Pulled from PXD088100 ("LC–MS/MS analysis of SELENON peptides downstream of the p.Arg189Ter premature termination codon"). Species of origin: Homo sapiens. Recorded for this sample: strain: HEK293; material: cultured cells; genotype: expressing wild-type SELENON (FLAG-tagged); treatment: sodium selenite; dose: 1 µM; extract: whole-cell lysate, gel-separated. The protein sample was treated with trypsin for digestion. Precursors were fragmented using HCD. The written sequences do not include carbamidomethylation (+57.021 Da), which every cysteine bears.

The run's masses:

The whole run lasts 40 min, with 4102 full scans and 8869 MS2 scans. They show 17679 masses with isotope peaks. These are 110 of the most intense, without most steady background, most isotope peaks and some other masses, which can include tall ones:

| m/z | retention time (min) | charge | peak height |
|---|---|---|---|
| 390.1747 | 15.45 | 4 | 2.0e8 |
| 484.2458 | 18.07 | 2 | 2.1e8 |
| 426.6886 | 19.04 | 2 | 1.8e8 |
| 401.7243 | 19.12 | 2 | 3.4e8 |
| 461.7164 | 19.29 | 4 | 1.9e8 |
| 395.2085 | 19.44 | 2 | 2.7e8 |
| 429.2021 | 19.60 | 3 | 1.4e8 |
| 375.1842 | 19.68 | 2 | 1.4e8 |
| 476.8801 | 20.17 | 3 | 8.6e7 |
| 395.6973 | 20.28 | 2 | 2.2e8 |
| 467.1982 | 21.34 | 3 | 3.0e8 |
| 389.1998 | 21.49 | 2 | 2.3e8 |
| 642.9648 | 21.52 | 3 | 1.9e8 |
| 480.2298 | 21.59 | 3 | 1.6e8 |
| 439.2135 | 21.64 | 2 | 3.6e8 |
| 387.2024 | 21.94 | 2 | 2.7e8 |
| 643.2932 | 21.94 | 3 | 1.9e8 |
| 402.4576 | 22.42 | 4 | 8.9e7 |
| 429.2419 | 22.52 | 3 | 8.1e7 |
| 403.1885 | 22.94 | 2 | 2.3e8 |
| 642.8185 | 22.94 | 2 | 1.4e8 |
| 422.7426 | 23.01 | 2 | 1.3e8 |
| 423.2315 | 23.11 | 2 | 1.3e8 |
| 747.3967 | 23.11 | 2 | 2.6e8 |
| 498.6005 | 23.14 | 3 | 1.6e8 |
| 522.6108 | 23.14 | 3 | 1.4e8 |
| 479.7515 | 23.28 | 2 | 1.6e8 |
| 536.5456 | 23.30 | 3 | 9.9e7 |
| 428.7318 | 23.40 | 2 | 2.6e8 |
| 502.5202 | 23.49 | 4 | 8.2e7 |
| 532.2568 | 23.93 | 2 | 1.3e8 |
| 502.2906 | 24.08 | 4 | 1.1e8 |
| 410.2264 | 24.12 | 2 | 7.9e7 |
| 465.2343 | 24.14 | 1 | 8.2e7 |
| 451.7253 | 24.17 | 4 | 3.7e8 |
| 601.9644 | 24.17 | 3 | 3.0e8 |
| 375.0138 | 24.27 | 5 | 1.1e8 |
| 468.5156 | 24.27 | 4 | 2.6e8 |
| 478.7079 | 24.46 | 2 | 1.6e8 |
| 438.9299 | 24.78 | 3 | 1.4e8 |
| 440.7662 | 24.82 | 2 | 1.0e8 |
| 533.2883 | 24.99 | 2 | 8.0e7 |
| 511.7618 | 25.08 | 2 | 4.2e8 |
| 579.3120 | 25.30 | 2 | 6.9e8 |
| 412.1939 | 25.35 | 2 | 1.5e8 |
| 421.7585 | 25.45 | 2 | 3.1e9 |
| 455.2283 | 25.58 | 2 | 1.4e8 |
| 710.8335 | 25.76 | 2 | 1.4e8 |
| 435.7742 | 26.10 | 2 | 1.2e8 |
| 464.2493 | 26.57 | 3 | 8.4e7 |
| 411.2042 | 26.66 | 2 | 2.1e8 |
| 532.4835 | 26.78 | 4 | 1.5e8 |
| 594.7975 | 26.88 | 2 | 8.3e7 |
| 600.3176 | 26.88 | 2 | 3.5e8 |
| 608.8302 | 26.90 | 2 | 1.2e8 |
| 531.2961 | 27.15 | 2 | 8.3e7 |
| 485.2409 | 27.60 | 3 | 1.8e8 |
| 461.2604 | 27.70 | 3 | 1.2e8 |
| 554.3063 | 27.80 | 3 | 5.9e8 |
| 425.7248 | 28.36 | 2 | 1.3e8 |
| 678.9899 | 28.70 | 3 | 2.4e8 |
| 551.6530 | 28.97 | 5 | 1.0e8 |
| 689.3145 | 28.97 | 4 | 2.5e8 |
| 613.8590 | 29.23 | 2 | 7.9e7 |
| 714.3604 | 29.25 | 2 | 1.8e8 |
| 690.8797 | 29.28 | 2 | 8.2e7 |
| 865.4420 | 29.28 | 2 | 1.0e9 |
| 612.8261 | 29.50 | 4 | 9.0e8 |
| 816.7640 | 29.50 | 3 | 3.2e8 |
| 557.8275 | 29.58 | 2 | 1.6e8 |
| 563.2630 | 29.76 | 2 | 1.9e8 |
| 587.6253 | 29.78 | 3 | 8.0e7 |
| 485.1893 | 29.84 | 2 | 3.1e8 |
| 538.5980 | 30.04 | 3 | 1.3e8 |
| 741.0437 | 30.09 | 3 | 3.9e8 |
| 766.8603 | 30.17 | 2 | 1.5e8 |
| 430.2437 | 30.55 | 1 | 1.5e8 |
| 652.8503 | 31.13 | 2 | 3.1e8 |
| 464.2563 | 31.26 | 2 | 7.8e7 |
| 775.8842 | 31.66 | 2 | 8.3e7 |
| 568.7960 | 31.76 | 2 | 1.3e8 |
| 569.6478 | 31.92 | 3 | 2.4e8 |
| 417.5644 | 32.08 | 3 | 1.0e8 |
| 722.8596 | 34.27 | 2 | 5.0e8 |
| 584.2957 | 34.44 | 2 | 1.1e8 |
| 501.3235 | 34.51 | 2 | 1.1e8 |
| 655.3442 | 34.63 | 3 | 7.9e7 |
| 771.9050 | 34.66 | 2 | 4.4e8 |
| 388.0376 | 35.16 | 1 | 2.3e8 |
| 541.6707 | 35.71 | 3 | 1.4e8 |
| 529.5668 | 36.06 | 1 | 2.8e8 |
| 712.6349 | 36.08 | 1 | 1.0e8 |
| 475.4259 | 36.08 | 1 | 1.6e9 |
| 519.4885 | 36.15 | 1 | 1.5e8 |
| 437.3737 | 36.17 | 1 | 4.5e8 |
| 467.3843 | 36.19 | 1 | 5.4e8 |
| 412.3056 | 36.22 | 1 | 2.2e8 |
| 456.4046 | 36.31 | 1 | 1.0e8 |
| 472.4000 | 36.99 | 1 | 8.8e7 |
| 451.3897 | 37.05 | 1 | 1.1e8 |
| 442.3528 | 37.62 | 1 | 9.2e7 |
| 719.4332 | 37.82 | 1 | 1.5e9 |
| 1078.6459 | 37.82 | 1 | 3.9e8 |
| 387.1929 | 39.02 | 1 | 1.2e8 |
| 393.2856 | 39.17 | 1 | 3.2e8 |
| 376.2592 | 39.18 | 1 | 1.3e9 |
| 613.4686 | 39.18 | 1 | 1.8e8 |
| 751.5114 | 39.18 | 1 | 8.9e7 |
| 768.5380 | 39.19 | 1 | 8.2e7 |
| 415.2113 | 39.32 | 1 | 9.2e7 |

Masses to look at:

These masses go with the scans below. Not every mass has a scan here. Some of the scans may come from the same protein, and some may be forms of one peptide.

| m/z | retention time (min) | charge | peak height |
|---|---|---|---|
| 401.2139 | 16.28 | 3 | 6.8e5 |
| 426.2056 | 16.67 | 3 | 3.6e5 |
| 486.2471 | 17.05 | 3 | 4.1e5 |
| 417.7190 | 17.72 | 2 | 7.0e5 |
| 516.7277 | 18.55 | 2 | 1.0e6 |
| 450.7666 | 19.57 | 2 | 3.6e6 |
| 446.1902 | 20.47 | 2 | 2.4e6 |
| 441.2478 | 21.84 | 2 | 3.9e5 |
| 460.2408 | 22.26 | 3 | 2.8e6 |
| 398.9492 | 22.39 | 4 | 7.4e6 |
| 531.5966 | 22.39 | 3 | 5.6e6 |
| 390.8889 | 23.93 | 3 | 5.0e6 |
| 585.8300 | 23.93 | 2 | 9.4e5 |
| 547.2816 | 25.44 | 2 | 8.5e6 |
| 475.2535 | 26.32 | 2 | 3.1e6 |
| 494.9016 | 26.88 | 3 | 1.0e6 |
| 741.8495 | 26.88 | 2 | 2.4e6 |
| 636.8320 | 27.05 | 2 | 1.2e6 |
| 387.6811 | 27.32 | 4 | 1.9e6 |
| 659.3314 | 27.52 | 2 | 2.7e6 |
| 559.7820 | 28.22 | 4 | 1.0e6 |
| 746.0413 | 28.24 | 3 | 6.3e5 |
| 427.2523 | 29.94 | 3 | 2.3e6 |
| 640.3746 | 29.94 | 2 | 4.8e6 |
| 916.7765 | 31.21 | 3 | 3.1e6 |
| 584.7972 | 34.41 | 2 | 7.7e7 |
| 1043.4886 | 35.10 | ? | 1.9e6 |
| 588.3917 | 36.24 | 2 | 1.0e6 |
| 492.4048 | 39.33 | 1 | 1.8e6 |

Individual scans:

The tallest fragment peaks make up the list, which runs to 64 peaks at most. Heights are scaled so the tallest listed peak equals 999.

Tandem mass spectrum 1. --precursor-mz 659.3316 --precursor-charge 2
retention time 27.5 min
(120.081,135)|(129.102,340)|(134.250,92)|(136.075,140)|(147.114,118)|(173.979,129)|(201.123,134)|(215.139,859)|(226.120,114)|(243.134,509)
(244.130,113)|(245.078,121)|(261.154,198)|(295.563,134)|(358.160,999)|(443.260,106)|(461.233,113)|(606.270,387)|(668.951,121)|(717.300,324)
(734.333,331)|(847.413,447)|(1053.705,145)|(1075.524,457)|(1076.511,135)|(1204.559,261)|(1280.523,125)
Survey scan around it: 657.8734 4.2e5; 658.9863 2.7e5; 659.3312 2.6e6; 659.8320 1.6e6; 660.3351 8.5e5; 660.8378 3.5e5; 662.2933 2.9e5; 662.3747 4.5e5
Suggested sequence: IEDLLQSEENK [very high]
Peaks accounted for: 129.10 -> y1-18, 147.11 -> y1, 215.14 -> a2, 243.13 -> b2, 244.13 -> y2-17, 245.08 -> int ED, 261.15 -> y2, 358.16 -> b3, 606.27 -> y5, 717.30 -> y6-17, 734.33 -> y6, 847.41 -> y7, 1075.52 -> y9, 1204.56 -> y10

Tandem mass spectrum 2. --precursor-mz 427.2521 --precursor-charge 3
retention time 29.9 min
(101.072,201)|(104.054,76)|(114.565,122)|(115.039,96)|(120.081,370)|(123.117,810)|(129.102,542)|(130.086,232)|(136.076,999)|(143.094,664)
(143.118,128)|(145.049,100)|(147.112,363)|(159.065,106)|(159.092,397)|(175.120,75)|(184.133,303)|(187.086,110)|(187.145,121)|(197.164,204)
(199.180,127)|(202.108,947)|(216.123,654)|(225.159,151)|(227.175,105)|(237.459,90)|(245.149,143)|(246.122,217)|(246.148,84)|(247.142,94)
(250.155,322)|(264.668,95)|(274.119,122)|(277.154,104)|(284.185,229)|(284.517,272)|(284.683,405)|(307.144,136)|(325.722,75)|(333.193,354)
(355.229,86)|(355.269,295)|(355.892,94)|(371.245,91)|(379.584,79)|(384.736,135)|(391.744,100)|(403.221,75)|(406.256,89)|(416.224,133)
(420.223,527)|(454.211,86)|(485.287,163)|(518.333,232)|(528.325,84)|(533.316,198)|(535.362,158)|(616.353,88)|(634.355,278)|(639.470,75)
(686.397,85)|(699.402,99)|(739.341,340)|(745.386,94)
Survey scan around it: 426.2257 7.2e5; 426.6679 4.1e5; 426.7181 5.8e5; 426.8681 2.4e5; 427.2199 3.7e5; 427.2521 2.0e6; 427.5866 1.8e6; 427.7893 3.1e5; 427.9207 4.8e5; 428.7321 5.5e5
Suggested sequence: KLIYQTLSWK [very high]
Peaks accounted for: 101.07 -> imm. Q, 129.10 -> y1-18, 130.09 -> y1-17, 136.08 -> imm. Y, 147.11 -> y1, 159.09 -> imm. W, 225.16 -> b2-17, 333.19 -> y2, 355.27 -> b3, 420.22 -> y3, 518.33 -> b4, 634.36 -> y5, 745.39 -> y6-17

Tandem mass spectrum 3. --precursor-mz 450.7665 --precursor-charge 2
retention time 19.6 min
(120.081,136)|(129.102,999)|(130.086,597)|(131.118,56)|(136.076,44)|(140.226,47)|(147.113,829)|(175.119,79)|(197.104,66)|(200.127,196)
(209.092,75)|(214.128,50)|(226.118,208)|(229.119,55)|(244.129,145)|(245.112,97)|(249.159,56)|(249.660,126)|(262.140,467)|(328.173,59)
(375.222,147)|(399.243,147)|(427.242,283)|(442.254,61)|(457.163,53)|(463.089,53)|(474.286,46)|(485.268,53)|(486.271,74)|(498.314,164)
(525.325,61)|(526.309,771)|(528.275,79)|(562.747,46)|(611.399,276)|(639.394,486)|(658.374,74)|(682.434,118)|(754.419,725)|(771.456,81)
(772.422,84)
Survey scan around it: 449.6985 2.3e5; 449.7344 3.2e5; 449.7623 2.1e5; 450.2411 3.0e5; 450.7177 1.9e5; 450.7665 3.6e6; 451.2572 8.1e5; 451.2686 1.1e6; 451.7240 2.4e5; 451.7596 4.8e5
Suggested sequence: KPREKDK [high]
Peaks accounted for: 129.10 -> y1-18, 130.09 -> y1-17, 147.11 -> y1, 244.13 -> y2-18, 245.11 -> y2-17, 262.14 -> y2, 442.25 -> parent-17^2, 611.40 -> a5, 639.39 -> b5, 754.42 -> b6

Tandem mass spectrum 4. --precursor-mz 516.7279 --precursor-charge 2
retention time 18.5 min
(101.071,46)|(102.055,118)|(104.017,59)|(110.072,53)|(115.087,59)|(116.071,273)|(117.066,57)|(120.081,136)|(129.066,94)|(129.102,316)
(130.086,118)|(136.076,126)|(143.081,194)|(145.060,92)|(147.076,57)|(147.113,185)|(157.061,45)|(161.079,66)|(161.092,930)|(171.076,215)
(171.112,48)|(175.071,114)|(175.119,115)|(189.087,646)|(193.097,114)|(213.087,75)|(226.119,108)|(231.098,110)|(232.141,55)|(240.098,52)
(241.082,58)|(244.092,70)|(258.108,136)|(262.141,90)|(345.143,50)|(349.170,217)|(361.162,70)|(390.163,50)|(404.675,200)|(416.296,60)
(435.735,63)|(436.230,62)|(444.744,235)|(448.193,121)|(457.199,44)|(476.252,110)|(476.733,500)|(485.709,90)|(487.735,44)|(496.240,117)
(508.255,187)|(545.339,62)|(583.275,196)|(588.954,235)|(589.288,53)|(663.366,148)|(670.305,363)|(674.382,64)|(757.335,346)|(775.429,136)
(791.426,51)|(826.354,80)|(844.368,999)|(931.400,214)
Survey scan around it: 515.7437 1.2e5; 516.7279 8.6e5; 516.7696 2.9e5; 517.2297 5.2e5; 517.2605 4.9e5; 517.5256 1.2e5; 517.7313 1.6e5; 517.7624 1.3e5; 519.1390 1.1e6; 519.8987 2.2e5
Suggested sequence: TSSSSSFSDK [very high]
Peaks accounted for: 120.08 -> imm. F, 129.10 -> y1-18, 130.09 -> y1-17, 147.08 -> int SS-28, 147.11 -> y1, 157.06 -> int SS-18, 161.09 -> a2, 171.08 -> b2-18, 175.07 -> int SS, 189.09 -> b2, 258.11 -> b3-18, 262.14 -> y2, 345.14 -> b4-18, 349.17 -> y3, 457.20 -> y9-18^2, 496.24 -> y4, 583.28 -> y5, 670.31 -> y6, 757.34 -> y7, 826.35 -> y8-18, 844.37 -> y8, 931.40 -> y9
Probable co-eluting peptide: EETEELKR (2+, m/z 517.26): 175.12 -> y1, 416.30 -> y3, 545.34 -> y4, 674.38 -> y5, 775.43 -> y6

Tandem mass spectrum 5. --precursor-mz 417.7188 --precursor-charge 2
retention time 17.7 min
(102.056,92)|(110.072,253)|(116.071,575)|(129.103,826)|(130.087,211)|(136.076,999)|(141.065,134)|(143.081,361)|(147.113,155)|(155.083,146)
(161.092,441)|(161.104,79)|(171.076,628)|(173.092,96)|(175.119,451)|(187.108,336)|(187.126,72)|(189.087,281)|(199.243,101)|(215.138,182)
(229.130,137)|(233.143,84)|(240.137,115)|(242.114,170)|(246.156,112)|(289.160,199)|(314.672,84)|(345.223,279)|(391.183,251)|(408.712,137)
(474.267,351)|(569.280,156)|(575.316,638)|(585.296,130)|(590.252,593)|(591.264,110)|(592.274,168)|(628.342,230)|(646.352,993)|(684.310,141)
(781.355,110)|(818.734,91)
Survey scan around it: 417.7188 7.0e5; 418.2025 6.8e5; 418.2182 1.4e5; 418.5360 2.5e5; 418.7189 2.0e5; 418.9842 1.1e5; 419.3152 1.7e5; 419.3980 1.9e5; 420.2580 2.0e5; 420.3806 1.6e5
Suggested sequence: STATEVAR [very high]
Peaks accounted for: 102.06 -> imm. E, 155.08 -> int TA-18, 161.09 -> a2, 171.08 -> b2-18, 173.09 -> int TA, 175.12 -> y1, 189.09 -> b2, 229.13 -> y2-17, 242.11 -> b3-18, 246.16 -> y2, 314.67 -> y6-18^2, 345.22 -> y3, 408.71 -> parent-18^2, 474.27 -> y4, 575.32 -> y5, 628.34 -> y6-18, 646.35 -> y6

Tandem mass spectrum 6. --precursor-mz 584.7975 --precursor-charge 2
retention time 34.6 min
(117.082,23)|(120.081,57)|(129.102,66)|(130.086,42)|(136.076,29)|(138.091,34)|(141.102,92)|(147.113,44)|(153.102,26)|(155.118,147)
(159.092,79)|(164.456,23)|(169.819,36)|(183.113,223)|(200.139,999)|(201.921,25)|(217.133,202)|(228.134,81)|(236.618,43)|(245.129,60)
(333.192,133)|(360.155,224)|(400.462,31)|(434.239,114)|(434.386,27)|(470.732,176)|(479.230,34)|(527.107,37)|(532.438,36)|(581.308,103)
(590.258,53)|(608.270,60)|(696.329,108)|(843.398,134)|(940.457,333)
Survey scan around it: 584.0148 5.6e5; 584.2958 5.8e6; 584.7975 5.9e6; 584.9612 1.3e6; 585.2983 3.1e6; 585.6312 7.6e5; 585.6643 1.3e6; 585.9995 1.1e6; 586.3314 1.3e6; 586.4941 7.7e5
Suggested sequence: unassigned

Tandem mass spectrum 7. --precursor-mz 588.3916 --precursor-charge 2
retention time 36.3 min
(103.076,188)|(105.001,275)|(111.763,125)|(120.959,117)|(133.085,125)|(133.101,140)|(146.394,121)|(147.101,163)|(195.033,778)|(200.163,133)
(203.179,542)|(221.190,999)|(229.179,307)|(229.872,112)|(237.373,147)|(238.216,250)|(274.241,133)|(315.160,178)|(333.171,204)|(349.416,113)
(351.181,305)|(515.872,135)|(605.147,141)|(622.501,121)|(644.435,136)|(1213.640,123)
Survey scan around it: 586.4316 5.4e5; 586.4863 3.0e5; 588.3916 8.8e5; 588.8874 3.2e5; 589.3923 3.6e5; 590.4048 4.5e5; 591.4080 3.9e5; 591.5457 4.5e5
Suggested sequence: unknown

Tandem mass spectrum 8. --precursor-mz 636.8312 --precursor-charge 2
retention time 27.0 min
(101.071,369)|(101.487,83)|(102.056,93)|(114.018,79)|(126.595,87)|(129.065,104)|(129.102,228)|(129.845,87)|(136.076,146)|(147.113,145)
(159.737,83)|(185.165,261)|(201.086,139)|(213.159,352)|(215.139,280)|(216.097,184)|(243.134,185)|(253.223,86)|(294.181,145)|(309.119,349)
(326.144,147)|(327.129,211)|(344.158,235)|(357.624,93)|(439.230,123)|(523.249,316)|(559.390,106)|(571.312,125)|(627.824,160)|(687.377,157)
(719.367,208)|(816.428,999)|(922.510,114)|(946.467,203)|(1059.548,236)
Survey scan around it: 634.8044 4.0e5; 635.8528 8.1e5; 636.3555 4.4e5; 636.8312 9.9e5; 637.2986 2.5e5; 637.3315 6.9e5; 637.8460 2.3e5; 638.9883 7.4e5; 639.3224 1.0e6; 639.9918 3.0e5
Suggested sequence: QSQIPPVNDFK [very high]
Peaks accounted for: 101.07 -> a1, 129.10 -> y1-18, 147.11 -> y1, 216.10 -> b2, 294.18 -> y2, 326.14 -> b3-18, 327.13 -> b3-17, 344.16 -> b3, 439.23 -> b4-18, 523.25 -> y4, 627.82 -> parent-18^2, 719.37 -> y6, 816.43 -> y7

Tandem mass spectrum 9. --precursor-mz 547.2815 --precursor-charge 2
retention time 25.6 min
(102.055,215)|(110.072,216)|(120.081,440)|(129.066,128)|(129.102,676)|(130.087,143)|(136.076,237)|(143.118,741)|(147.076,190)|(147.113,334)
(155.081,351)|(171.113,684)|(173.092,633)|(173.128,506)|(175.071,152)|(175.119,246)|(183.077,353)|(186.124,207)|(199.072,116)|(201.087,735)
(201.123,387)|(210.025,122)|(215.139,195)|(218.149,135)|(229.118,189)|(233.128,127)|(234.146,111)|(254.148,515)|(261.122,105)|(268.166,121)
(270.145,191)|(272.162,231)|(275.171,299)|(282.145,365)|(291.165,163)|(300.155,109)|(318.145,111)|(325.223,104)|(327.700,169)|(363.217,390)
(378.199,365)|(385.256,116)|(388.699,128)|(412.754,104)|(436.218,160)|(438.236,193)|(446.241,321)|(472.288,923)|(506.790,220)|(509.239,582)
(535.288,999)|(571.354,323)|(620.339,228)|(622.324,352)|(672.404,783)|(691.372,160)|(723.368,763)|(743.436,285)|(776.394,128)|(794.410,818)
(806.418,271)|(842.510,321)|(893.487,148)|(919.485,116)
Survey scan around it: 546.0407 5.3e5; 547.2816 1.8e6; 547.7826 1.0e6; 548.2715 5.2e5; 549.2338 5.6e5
Suggested sequence: EAVATIMSGSK [very high]
Peaks accounted for: 102.06 -> a1, 129.10 -> y1-18, 130.09 -> y1-17, 147.11 -> y1, 173.09 -> a2, 183.08 -> b2-18, 201.09 -> b2, 234.15 -> y2, 272.16 -> a3, 282.15 -> b3-18, 291.17 -> y3, 300.16 -> b3, 378.20 -> y4, 388.70 -> y8-18^2, 438.24 -> y9-18^2, 509.24 -> y5, 622.32 -> y6, 723.37 -> y7, 776.39 -> y8-18, 794.41 -> y8, 893.49 -> y9

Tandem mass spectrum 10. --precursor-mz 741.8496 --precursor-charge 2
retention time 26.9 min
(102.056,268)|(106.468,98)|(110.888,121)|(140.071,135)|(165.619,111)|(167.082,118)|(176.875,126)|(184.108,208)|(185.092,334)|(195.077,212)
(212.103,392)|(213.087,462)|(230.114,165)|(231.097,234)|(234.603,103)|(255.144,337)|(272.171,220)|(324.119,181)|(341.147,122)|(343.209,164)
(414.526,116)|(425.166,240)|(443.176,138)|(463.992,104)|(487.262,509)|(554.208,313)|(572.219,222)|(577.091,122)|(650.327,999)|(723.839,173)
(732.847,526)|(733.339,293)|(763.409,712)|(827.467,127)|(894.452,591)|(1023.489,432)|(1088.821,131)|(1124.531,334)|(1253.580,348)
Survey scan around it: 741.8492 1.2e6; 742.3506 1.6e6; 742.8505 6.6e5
Suggested sequence: QTETEMLYGSAPR [very high]
Peaks accounted for: 102.06 -> imm. E, 212.10 -> b2-18, 213.09 -> b2-17, 230.11 -> b2, 231.10 -> int TE, 255.14 -> y2-17, 272.17 -> y2, 341.15 -> b3-18, 343.21 -> y3, 443.18 -> b4-17, 487.26 -> y5, 572.22 -> b5-17, 650.33 -> y6, 732.85 -> parent-18^2, 733.34 -> parent-17^2, 763.41 -> y7, 894.45 -> y8, 1023.49 -> y9, 1124.53 -> y10, 1253.58 -> y11

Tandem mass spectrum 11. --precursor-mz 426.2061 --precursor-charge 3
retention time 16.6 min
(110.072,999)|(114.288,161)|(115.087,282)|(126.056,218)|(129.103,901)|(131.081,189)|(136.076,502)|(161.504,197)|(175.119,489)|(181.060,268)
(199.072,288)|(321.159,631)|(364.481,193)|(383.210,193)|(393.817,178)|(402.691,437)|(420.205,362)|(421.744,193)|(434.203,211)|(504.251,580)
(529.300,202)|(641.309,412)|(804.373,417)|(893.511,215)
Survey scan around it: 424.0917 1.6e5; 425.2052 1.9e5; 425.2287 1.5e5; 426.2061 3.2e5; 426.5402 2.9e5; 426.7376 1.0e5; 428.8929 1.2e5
Suggested sequence: QSGTVYHNSQR [high]
Peaks accounted for: 110.07 -> imm. H, 136.08 -> imm. Y, 175.12 -> y1, 199.07 -> b2-17, 321.16 -> y5^2, 402.69 -> y6^2, 420.21 -> parent-18^3, 504.25 -> y4, 641.31 -> y5, 804.37 -> y6

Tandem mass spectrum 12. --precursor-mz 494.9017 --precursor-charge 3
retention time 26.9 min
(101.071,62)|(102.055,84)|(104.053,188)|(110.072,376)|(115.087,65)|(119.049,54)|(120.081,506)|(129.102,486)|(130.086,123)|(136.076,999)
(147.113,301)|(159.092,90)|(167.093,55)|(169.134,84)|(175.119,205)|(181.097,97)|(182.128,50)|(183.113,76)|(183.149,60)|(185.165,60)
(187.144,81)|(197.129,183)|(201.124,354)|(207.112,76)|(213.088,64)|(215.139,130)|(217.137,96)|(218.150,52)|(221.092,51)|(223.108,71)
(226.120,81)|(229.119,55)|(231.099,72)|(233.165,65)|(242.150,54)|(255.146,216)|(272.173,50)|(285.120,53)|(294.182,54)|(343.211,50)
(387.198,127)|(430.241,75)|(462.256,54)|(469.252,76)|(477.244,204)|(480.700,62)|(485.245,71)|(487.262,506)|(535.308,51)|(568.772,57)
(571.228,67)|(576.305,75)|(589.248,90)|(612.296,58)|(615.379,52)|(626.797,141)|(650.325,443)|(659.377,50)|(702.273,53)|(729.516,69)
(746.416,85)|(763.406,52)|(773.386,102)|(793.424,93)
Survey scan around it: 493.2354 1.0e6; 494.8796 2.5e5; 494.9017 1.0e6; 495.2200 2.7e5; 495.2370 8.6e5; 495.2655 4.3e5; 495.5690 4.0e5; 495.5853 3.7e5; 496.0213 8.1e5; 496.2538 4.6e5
Same neutral mass as scan 10, in a different charge state and at about the same time. The peaks in common include scan 10's y2, y3, y5, y6 and y7.
Suggested sequence: QTETEMLYGSAPR [very high]
Peaks accounted for: 101.07 -> a1, 102.06 -> imm. E, 104.05 -> imm. M, 136.08 -> imm. Y, 175.12 -> y1, 207.11 -> y4-17^2, 213.09 -> b2-17, 255.15 -> y2-17, 272.17 -> y2, 343.21 -> y3, 430.24 -> y4, 469.25 -> y5-18, 487.26 -> y5, 571.23 -> b5-18, 589.25 -> b5, 650.33 -> y6, 702.27 -> b6-18, 763.41 -> y7

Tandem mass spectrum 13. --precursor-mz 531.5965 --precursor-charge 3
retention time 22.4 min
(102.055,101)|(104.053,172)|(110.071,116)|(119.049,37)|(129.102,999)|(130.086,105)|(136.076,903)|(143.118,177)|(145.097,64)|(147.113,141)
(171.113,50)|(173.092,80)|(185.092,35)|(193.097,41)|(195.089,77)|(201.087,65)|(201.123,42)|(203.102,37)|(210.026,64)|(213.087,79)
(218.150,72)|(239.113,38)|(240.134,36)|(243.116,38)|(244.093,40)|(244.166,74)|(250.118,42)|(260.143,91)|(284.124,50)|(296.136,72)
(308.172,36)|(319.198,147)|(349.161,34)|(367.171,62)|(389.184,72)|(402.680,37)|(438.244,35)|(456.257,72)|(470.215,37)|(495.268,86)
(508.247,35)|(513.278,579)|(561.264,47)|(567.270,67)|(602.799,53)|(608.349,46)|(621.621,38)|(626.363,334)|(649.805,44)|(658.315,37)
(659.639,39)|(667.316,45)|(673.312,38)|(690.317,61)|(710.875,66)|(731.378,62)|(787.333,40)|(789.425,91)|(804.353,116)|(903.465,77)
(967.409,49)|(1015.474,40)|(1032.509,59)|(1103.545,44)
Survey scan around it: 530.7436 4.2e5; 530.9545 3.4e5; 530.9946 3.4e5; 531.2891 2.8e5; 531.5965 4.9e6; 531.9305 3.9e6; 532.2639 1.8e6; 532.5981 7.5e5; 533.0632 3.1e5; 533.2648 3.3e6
Suggested sequence: MKETAENYLGHTAK [very high]
Peaks accounted for: 102.06 -> imm. E, 104.05 -> imm. M, 110.07 -> imm. H, 129.10 -> y1-18, 130.09 -> y1-17, 136.08 -> imm. Y, 143.12 -> int LG-28, 145.10 -> int TA-28, 147.11 -> y1, 171.11 -> int LG, 173.09 -> int TA, 195.09 -> int GH, 201.09 -> int AE, 201.12 -> y2-17, 218.15 -> y2, 239.11 -> int HT, 243.12 -> b2-17, 244.09 -> int EN, 260.14 -> b2, 296.14 -> int GHT, 308.17 -> int LGH, 319.20 -> y3, 367.17 -> int GHTA, 389.18 -> b3, 402.68 -> b7^2, 438.24 -> y4-18, 456.26 -> y4, 495.27 -> y5-18, 508.25 -> y9-17^2, 513.28 -> y5, 561.26 -> b5, 602.80 -> y11^2, 608.35 -> y6-18, 626.36 -> y6, 658.32 -> y12-18^2, 667.32 -> y12^2, 690.32 -> b6, 731.38 -> y13^2, 787.33 -> b7-17, 789.43 -> y7, 804.35 -> b7, 903.47 -> y8, 967.41 -> b8, 1015.47 -> y9-17, 1032.51 -> y9, 1103.55 -> y10

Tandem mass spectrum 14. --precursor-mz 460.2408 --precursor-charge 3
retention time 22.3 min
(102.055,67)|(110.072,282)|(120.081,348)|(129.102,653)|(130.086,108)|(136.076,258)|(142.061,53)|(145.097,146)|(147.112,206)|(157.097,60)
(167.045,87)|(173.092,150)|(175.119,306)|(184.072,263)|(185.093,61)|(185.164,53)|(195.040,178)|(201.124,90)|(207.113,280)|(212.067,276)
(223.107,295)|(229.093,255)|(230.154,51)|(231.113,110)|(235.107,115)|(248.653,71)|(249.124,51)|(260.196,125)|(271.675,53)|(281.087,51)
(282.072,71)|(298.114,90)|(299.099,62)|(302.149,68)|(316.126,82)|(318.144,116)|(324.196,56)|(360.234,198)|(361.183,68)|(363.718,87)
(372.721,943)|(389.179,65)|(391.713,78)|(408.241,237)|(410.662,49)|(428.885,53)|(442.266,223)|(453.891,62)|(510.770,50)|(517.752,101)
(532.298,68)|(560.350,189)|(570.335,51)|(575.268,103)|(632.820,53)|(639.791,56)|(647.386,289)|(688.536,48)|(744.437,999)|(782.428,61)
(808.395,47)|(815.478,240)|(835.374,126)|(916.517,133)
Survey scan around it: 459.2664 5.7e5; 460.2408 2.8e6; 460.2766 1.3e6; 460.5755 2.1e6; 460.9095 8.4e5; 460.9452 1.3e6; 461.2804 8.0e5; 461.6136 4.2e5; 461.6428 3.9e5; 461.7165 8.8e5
Suggested sequence: NNSFTAPSTVGKR [very high]
Peaks accounted for: 120.08 -> imm. F, 129.10 -> int VG-28, 145.10 -> int TA-28, 157.10 -> int VG, 173.09 -> int TA, 175.12 -> y1, 185.09 -> int PS, 201.12 -> int TV, 207.11 -> int SF-28, 212.07 -> b2-17, 229.09 -> b2, 230.15 -> y4^2, 231.11 -> int FT-18, 235.11 -> int SF, 249.12 -> int FT, 271.68 -> y5-18^2, 298.11 -> b3-18, 299.10 -> b3-17, 316.13 -> b3, 324.20 -> y6^2, 360.23 -> y3, 363.72 -> y7-18^2, 372.72 -> y7^2, 408.24 -> y8^2, 532.30 -> y10^2, 560.35 -> y5, 647.39 -> y6, 744.44 -> y7, 815.48 -> y8, 916.52 -> y9

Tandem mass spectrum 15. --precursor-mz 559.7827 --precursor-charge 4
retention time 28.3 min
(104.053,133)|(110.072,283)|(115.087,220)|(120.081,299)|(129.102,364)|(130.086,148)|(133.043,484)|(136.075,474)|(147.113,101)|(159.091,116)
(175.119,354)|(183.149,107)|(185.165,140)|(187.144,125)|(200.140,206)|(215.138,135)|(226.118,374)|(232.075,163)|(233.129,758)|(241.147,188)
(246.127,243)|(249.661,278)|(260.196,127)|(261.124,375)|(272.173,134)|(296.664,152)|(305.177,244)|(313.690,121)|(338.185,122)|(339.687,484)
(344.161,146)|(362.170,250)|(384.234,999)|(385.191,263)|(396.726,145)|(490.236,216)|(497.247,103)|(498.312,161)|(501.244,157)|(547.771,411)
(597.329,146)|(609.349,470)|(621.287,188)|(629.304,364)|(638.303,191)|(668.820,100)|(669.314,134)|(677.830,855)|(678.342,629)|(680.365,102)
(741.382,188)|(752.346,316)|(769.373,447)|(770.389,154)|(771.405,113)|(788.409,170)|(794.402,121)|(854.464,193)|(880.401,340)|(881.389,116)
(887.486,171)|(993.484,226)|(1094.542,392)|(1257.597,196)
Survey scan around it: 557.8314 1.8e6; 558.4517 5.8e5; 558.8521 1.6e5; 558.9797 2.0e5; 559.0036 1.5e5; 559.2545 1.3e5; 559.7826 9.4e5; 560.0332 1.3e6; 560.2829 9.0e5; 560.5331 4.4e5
Suggested sequence: RLNPQCIPYTLQNHYYR [very high]
Peaks accounted for: 110.07 -> imm. H, 133.04 -> imm. C(cam), 136.08 -> imm. Y, 175.12 -> y1, 187.14 -> int TL-28, 215.14 -> int TL, 226.12 -> int PQ, 233.13 -> int PY-28, 241.15 -> b4^2, 261.12 -> int PY, 296.66 -> b5-17^2, 305.18 -> b5^2, 338.19 -> y2, 344.16 -> int PYT-18, 362.17 -> int PYT, 384.23 -> b3, 385.19 -> b6^2, 497.25 -> y7^2, 501.24 -> y3, 547.77 -> y8^2, 609.35 -> b5, 629.30 -> y9^2, 638.30 -> y4, 668.82 -> y10-18^2, 669.31 -> y10-17^2, 677.83 -> y10^2, 741.38 -> a6, 752.35 -> y5, 769.37 -> b6, 880.40 -> y6, 993.48 -> y7, 1094.54 -> y8, 1257.60 -> y9

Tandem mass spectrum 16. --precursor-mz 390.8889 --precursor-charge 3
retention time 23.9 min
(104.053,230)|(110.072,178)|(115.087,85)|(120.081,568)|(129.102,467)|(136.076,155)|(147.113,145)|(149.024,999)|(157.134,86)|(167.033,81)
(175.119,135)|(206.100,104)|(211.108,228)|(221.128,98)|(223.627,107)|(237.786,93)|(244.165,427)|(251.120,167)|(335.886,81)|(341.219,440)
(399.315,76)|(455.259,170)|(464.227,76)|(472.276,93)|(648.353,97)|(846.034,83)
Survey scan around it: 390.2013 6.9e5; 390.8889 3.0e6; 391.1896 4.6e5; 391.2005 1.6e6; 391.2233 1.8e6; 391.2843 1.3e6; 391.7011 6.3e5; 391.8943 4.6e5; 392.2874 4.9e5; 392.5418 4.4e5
Suggested sequence: LKETPFNPPK [very high]
Peaks accounted for: 120.08 -> imm. F, 129.10 -> y1-18, 147.11 -> y1, 244.17 -> y2, 341.22 -> y3, 455.26 -> y4, 472.28 -> b4

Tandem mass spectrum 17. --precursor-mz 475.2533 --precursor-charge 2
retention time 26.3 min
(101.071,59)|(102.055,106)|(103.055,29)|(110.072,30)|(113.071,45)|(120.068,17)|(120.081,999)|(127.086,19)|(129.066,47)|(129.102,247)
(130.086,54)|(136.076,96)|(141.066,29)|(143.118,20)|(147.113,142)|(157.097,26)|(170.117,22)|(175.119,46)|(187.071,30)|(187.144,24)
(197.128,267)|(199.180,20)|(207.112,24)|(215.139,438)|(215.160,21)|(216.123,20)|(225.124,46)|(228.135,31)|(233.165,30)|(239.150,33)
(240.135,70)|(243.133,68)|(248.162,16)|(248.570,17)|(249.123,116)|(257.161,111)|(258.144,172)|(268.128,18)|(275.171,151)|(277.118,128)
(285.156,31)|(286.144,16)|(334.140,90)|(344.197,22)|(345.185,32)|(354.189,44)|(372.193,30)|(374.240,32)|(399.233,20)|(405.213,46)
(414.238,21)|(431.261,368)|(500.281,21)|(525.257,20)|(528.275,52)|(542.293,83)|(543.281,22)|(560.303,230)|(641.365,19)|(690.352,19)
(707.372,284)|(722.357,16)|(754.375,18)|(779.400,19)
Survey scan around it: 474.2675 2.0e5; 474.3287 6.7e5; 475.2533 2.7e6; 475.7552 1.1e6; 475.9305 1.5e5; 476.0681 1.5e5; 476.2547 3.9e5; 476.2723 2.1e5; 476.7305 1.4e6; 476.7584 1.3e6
Suggested sequence: ELFEGVQK [very high]
Peaks accounted for: 101.07 -> imm. Q, 102.06 -> a1, 120.08 -> imm. F, 129.10 -> y1-18, 130.09 -> y1-17, 147.11 -> y1, 157.10 -> int GV, 187.07 -> int EG, 215.14 -> a2, 225.12 -> b2-18, 228.14 -> int VQ, 243.13 -> b2, 249.12 -> int FE-28, 257.16 -> y2-18, 258.14 -> y2-17, 275.17 -> y2, 277.12 -> int FE, 285.16 -> int GVQ, 334.14 -> int FEG, 345.19 -> y6-18^2, 354.19 -> y6^2, 372.19 -> b3-18, 374.24 -> y3, 414.24 -> y4-17, 431.26 -> y4, 542.29 -> y5-18, 543.28 -> y5-17, 560.30 -> y5, 707.37 -> y6

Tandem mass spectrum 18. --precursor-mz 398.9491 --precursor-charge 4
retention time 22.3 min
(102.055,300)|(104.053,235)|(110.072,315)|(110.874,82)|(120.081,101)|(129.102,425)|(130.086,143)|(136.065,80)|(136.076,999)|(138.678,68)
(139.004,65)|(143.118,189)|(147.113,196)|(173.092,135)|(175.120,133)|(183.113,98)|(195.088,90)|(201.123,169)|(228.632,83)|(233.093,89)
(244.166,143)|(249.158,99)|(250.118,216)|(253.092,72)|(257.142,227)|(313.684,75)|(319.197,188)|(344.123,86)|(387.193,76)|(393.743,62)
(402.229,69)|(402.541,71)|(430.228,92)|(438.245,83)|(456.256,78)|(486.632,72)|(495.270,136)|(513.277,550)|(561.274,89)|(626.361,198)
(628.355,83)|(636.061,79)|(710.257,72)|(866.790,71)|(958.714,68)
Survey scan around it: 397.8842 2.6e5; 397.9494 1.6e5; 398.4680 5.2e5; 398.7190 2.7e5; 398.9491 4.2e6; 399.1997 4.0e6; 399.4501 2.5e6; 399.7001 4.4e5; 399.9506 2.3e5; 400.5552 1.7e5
The same neutral mass as scan 13, in a different charge state and at about the same time. Shared peaks include that scan's b5, y1, y3, y4, y5 and y6.
Suggested sequence: MKETAENYLGHTAK [high]
Peaks accounted for: 102.06 -> imm. E, 104.05 -> imm. M, 110.07 -> imm. H, 129.10 -> y1-18, 130.09 -> y1-17, 136.08 -> imm. Y, 147.11 -> y1, 173.09 -> int TA, 195.09 -> int GH, 201.12 -> y2-17, 228.63 -> y4^2, 257.14 -> y5^2, 313.68 -> y6^2, 319.20 -> y3, 430.23 -> int KETA, 438.25 -> y4-18, 456.26 -> y4, 495.27 -> y5-18, 513.28 -> y5, 561.27 -> b5, 626.36 -> y6

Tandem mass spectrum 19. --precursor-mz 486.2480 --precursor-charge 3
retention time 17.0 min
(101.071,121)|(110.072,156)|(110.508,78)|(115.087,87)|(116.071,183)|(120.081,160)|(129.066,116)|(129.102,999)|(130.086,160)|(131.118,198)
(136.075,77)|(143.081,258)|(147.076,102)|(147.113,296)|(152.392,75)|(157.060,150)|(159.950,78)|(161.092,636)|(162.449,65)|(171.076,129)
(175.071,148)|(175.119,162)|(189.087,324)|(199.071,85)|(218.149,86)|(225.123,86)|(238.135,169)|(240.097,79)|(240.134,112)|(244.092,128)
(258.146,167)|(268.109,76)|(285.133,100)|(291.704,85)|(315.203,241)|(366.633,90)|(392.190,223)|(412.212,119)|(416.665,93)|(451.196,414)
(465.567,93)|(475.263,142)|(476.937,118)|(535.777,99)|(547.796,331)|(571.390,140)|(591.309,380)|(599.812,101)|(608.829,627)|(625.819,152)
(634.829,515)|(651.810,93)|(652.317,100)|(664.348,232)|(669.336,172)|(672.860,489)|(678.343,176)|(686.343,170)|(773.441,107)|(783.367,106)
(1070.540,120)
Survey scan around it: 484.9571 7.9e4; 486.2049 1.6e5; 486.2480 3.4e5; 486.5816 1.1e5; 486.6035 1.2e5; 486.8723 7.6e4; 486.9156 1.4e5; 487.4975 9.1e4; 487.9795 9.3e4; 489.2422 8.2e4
Against scan 4, the neutral mass is about 424.28 Da heavier. The peaks in common include that scan's b2 and y1. Shifted by that mass: scan 4's y3 to 773.44 (y7 here).
Suggested sequence: TSSSSSFSDKKPAK [very high]
Peaks accounted for: 120.08 -> imm. F, 129.10 -> y1-18, 130.09 -> y1-17, 147.11 -> y1, 161.09 -> a2, 171.08 -> b2-18, 189.09 -> b2, 218.15 -> y2, 315.20 -> y3, 547.80 -> y10^2, 571.39 -> y5, 591.31 -> y11^2, 625.82 -> y12-18^2, 634.83 -> y12^2, 669.34 -> y13-18^2, 678.34 -> y13^2, 773.44 -> y7

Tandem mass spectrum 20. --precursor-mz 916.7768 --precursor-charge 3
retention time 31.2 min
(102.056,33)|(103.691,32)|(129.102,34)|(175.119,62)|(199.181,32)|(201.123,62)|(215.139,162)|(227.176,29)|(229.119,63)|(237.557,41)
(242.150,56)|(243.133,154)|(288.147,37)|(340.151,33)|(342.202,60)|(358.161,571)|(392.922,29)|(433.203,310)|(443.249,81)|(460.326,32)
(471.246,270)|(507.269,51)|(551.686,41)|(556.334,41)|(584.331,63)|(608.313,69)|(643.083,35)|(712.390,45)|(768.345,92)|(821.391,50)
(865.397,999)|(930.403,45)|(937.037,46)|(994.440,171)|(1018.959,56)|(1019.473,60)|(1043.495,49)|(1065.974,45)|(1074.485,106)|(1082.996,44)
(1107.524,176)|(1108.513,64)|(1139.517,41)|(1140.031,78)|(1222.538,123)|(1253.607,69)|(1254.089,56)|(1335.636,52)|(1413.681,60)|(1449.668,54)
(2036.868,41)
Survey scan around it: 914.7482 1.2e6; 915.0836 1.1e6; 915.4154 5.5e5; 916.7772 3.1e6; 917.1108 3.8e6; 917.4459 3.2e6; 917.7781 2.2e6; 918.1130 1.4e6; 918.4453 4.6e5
Suggested sequence: IEDLLQSEENKNLDLEPCTGFQR [very high]
Peaks accounted for: 102.06 -> imm. E, 175.12 -> y1, 199.18 -> int LL-28, 201.12 -> int DL-28, 215.14 -> a2, 227.18 -> int LL, 229.12 -> int DL, 242.15 -> int LQ, 243.13 -> b2, 340.15 -> b3-18, 342.20 -> int DLL, 358.16 -> b3, 433.20 -> y7^2, 443.25 -> a4, 471.25 -> b4, 507.27 -> y4, 556.33 -> a5, 584.33 -> b5, 608.31 -> y5, 712.39 -> b6, 768.35 -> y6, 821.39 -> b14^2, 865.40 -> y7, 994.44 -> y8, 1018.96 -> y17^2, 1074.49 -> y18-17^2, 1083.00 -> y18^2, 1107.52 -> y9, 1222.54 -> y10, 1253.61 -> y21^2, 1335.64 -> y11, 1413.68 -> b12, 1449.67 -> y12

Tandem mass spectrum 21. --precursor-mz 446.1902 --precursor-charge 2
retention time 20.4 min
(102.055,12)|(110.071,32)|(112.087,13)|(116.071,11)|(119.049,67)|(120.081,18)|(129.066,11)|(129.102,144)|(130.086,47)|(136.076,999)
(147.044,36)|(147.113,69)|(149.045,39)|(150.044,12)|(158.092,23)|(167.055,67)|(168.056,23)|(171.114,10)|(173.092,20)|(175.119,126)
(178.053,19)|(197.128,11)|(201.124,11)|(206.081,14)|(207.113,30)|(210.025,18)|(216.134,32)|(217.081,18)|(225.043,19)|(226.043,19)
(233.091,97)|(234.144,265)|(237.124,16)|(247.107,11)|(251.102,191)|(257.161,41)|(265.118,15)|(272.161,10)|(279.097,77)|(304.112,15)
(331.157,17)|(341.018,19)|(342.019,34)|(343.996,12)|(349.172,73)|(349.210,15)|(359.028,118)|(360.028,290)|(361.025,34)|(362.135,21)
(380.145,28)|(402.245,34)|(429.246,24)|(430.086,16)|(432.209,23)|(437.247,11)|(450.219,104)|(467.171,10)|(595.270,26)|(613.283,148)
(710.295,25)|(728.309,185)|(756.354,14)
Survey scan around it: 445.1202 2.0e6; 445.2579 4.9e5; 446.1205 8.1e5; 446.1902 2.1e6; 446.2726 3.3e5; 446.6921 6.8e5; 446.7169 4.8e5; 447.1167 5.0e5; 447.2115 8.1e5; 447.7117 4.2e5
Suggested sequence: YDYTDSK [very high]
Peaks accounted for: 129.10 -> y1-18, 130.09 -> y1-17, 136.08 -> imm. Y, 147.11 -> y1, 216.13 -> y2-18, 217.08 -> int TD, 234.14 -> y2, 237.12 -> int YT-28, 247.11 -> int YT-18, 251.10 -> a2, 265.12 -> int YT, 279.10 -> b2, 304.11 -> int TDS, 331.16 -> y3-18, 349.17 -> y3, 362.14 -> int DYT-18, 380.15 -> int DYT, 432.21 -> y4-18, 450.22 -> y4, 595.27 -> y5-18, 613.28 -> y5, 710.30 -> y6-18, 728.31 -> y6

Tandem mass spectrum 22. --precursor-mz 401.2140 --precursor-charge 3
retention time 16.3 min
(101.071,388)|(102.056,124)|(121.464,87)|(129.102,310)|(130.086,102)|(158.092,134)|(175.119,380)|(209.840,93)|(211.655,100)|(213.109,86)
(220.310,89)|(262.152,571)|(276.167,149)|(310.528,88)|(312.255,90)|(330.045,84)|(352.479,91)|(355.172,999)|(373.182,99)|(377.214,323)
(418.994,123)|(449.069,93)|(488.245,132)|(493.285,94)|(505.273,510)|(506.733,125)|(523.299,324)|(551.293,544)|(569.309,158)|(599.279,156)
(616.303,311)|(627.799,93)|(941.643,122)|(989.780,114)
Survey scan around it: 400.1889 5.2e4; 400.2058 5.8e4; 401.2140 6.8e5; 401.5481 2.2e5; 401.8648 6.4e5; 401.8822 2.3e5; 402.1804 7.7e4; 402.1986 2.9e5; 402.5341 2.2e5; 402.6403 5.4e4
Suggested sequence: ESRPVQQTTR [very high]
Peaks accounted for: 101.07 -> imm. Q, 102.06 -> a1, 158.09 -> y1-17, 175.12 -> y1, 276.17 -> y2, 355.17 -> b3-18, 373.18 -> b3, 377.21 -> y3, 488.25 -> y4-17, 493.29 -> y8^2, 505.27 -> y4, 551.29 -> b5-18, 569.31 -> b5, 616.30 -> y5-17

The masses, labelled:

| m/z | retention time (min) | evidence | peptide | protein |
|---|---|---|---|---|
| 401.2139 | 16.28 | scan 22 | ESRPVQQTTR | RNF6 |
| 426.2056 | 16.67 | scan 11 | QSGTVYHNSQR | RNF6 |
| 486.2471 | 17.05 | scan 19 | TSSSSSFSDKKPAK | MLLT1 |
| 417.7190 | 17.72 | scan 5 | STATEVAR | GTSE1 |
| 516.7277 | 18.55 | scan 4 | TSSSSSFSDK | MLLT1 |
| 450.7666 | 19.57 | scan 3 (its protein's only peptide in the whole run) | KPREKDK | TRAF3IP1 (rests on one peptide) |
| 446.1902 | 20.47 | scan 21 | YDYTDSK | PARN |
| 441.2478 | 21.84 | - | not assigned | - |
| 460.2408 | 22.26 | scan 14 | NNSFTAPSTVGKR | PARN |
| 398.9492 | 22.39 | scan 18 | MKETAENYLGHTAK | HSPA9 |
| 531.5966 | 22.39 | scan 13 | MKETAENYLGHTAK | HSPA9 |
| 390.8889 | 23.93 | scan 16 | LKETPFNPPK | PARN |
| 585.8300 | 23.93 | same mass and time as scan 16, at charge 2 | LKETPFNPPK | PARN |
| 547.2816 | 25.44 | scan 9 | EAVATIMSGSK | PRC1 |
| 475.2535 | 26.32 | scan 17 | ELFEGVQK | PRC1 |
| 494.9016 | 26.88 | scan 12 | QTETEMLYGSAPR | PRC1 |
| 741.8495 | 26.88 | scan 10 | QTETEMLYGSAPR | PRC1 |
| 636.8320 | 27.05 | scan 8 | QSQIPPVNDFK | SCML2 |
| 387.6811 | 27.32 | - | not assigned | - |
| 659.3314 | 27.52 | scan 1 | IEDLLQSEENK | PARN |
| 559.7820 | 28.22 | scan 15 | RLNPQCIPYTLQNHYYR | PARN |
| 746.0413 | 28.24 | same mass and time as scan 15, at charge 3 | RLNPQCIPYTLQNHYYR | PARN |
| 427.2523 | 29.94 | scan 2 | KLIYQTLSWK | PARN |
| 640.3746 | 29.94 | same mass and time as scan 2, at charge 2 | KLIYQTLSWK | PARN |
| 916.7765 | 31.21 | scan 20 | IEDLLQSEENKNLDLEPCTGFQR | PARN |
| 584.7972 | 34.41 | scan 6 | not assigned | - |
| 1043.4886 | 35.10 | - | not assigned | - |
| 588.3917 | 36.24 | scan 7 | not assigned | - |
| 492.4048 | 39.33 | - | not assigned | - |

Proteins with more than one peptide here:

- Scans 1, 2, 14, 15, 16, 20 and 21: 7 peptides of Poly(A)-specific ribonuclease PARN (PARN, O95453). These scans cover residues 76-82, 188-220, 350-359 and 538-567 of its 639 residues.
- Scans 4 and 19: 2 peptides of Protein ENL (MLLT1, Q03111). These scans cover residues 318-331 of its 559 residues.
- Scans 9, 10, 12 and 17: 3 peptides of Protein regulator of cytokinesis 1 (PRC1, O43663). These scans cover residues 258-268, 350-357 and 457-469 of its 620 residues.
- Scans 11 and 22: 2 peptides of E3 ubiquitin-protein ligase RNF6 (RNF6, Q9Y252). These scans cover residues 318-338 of its 685 residues.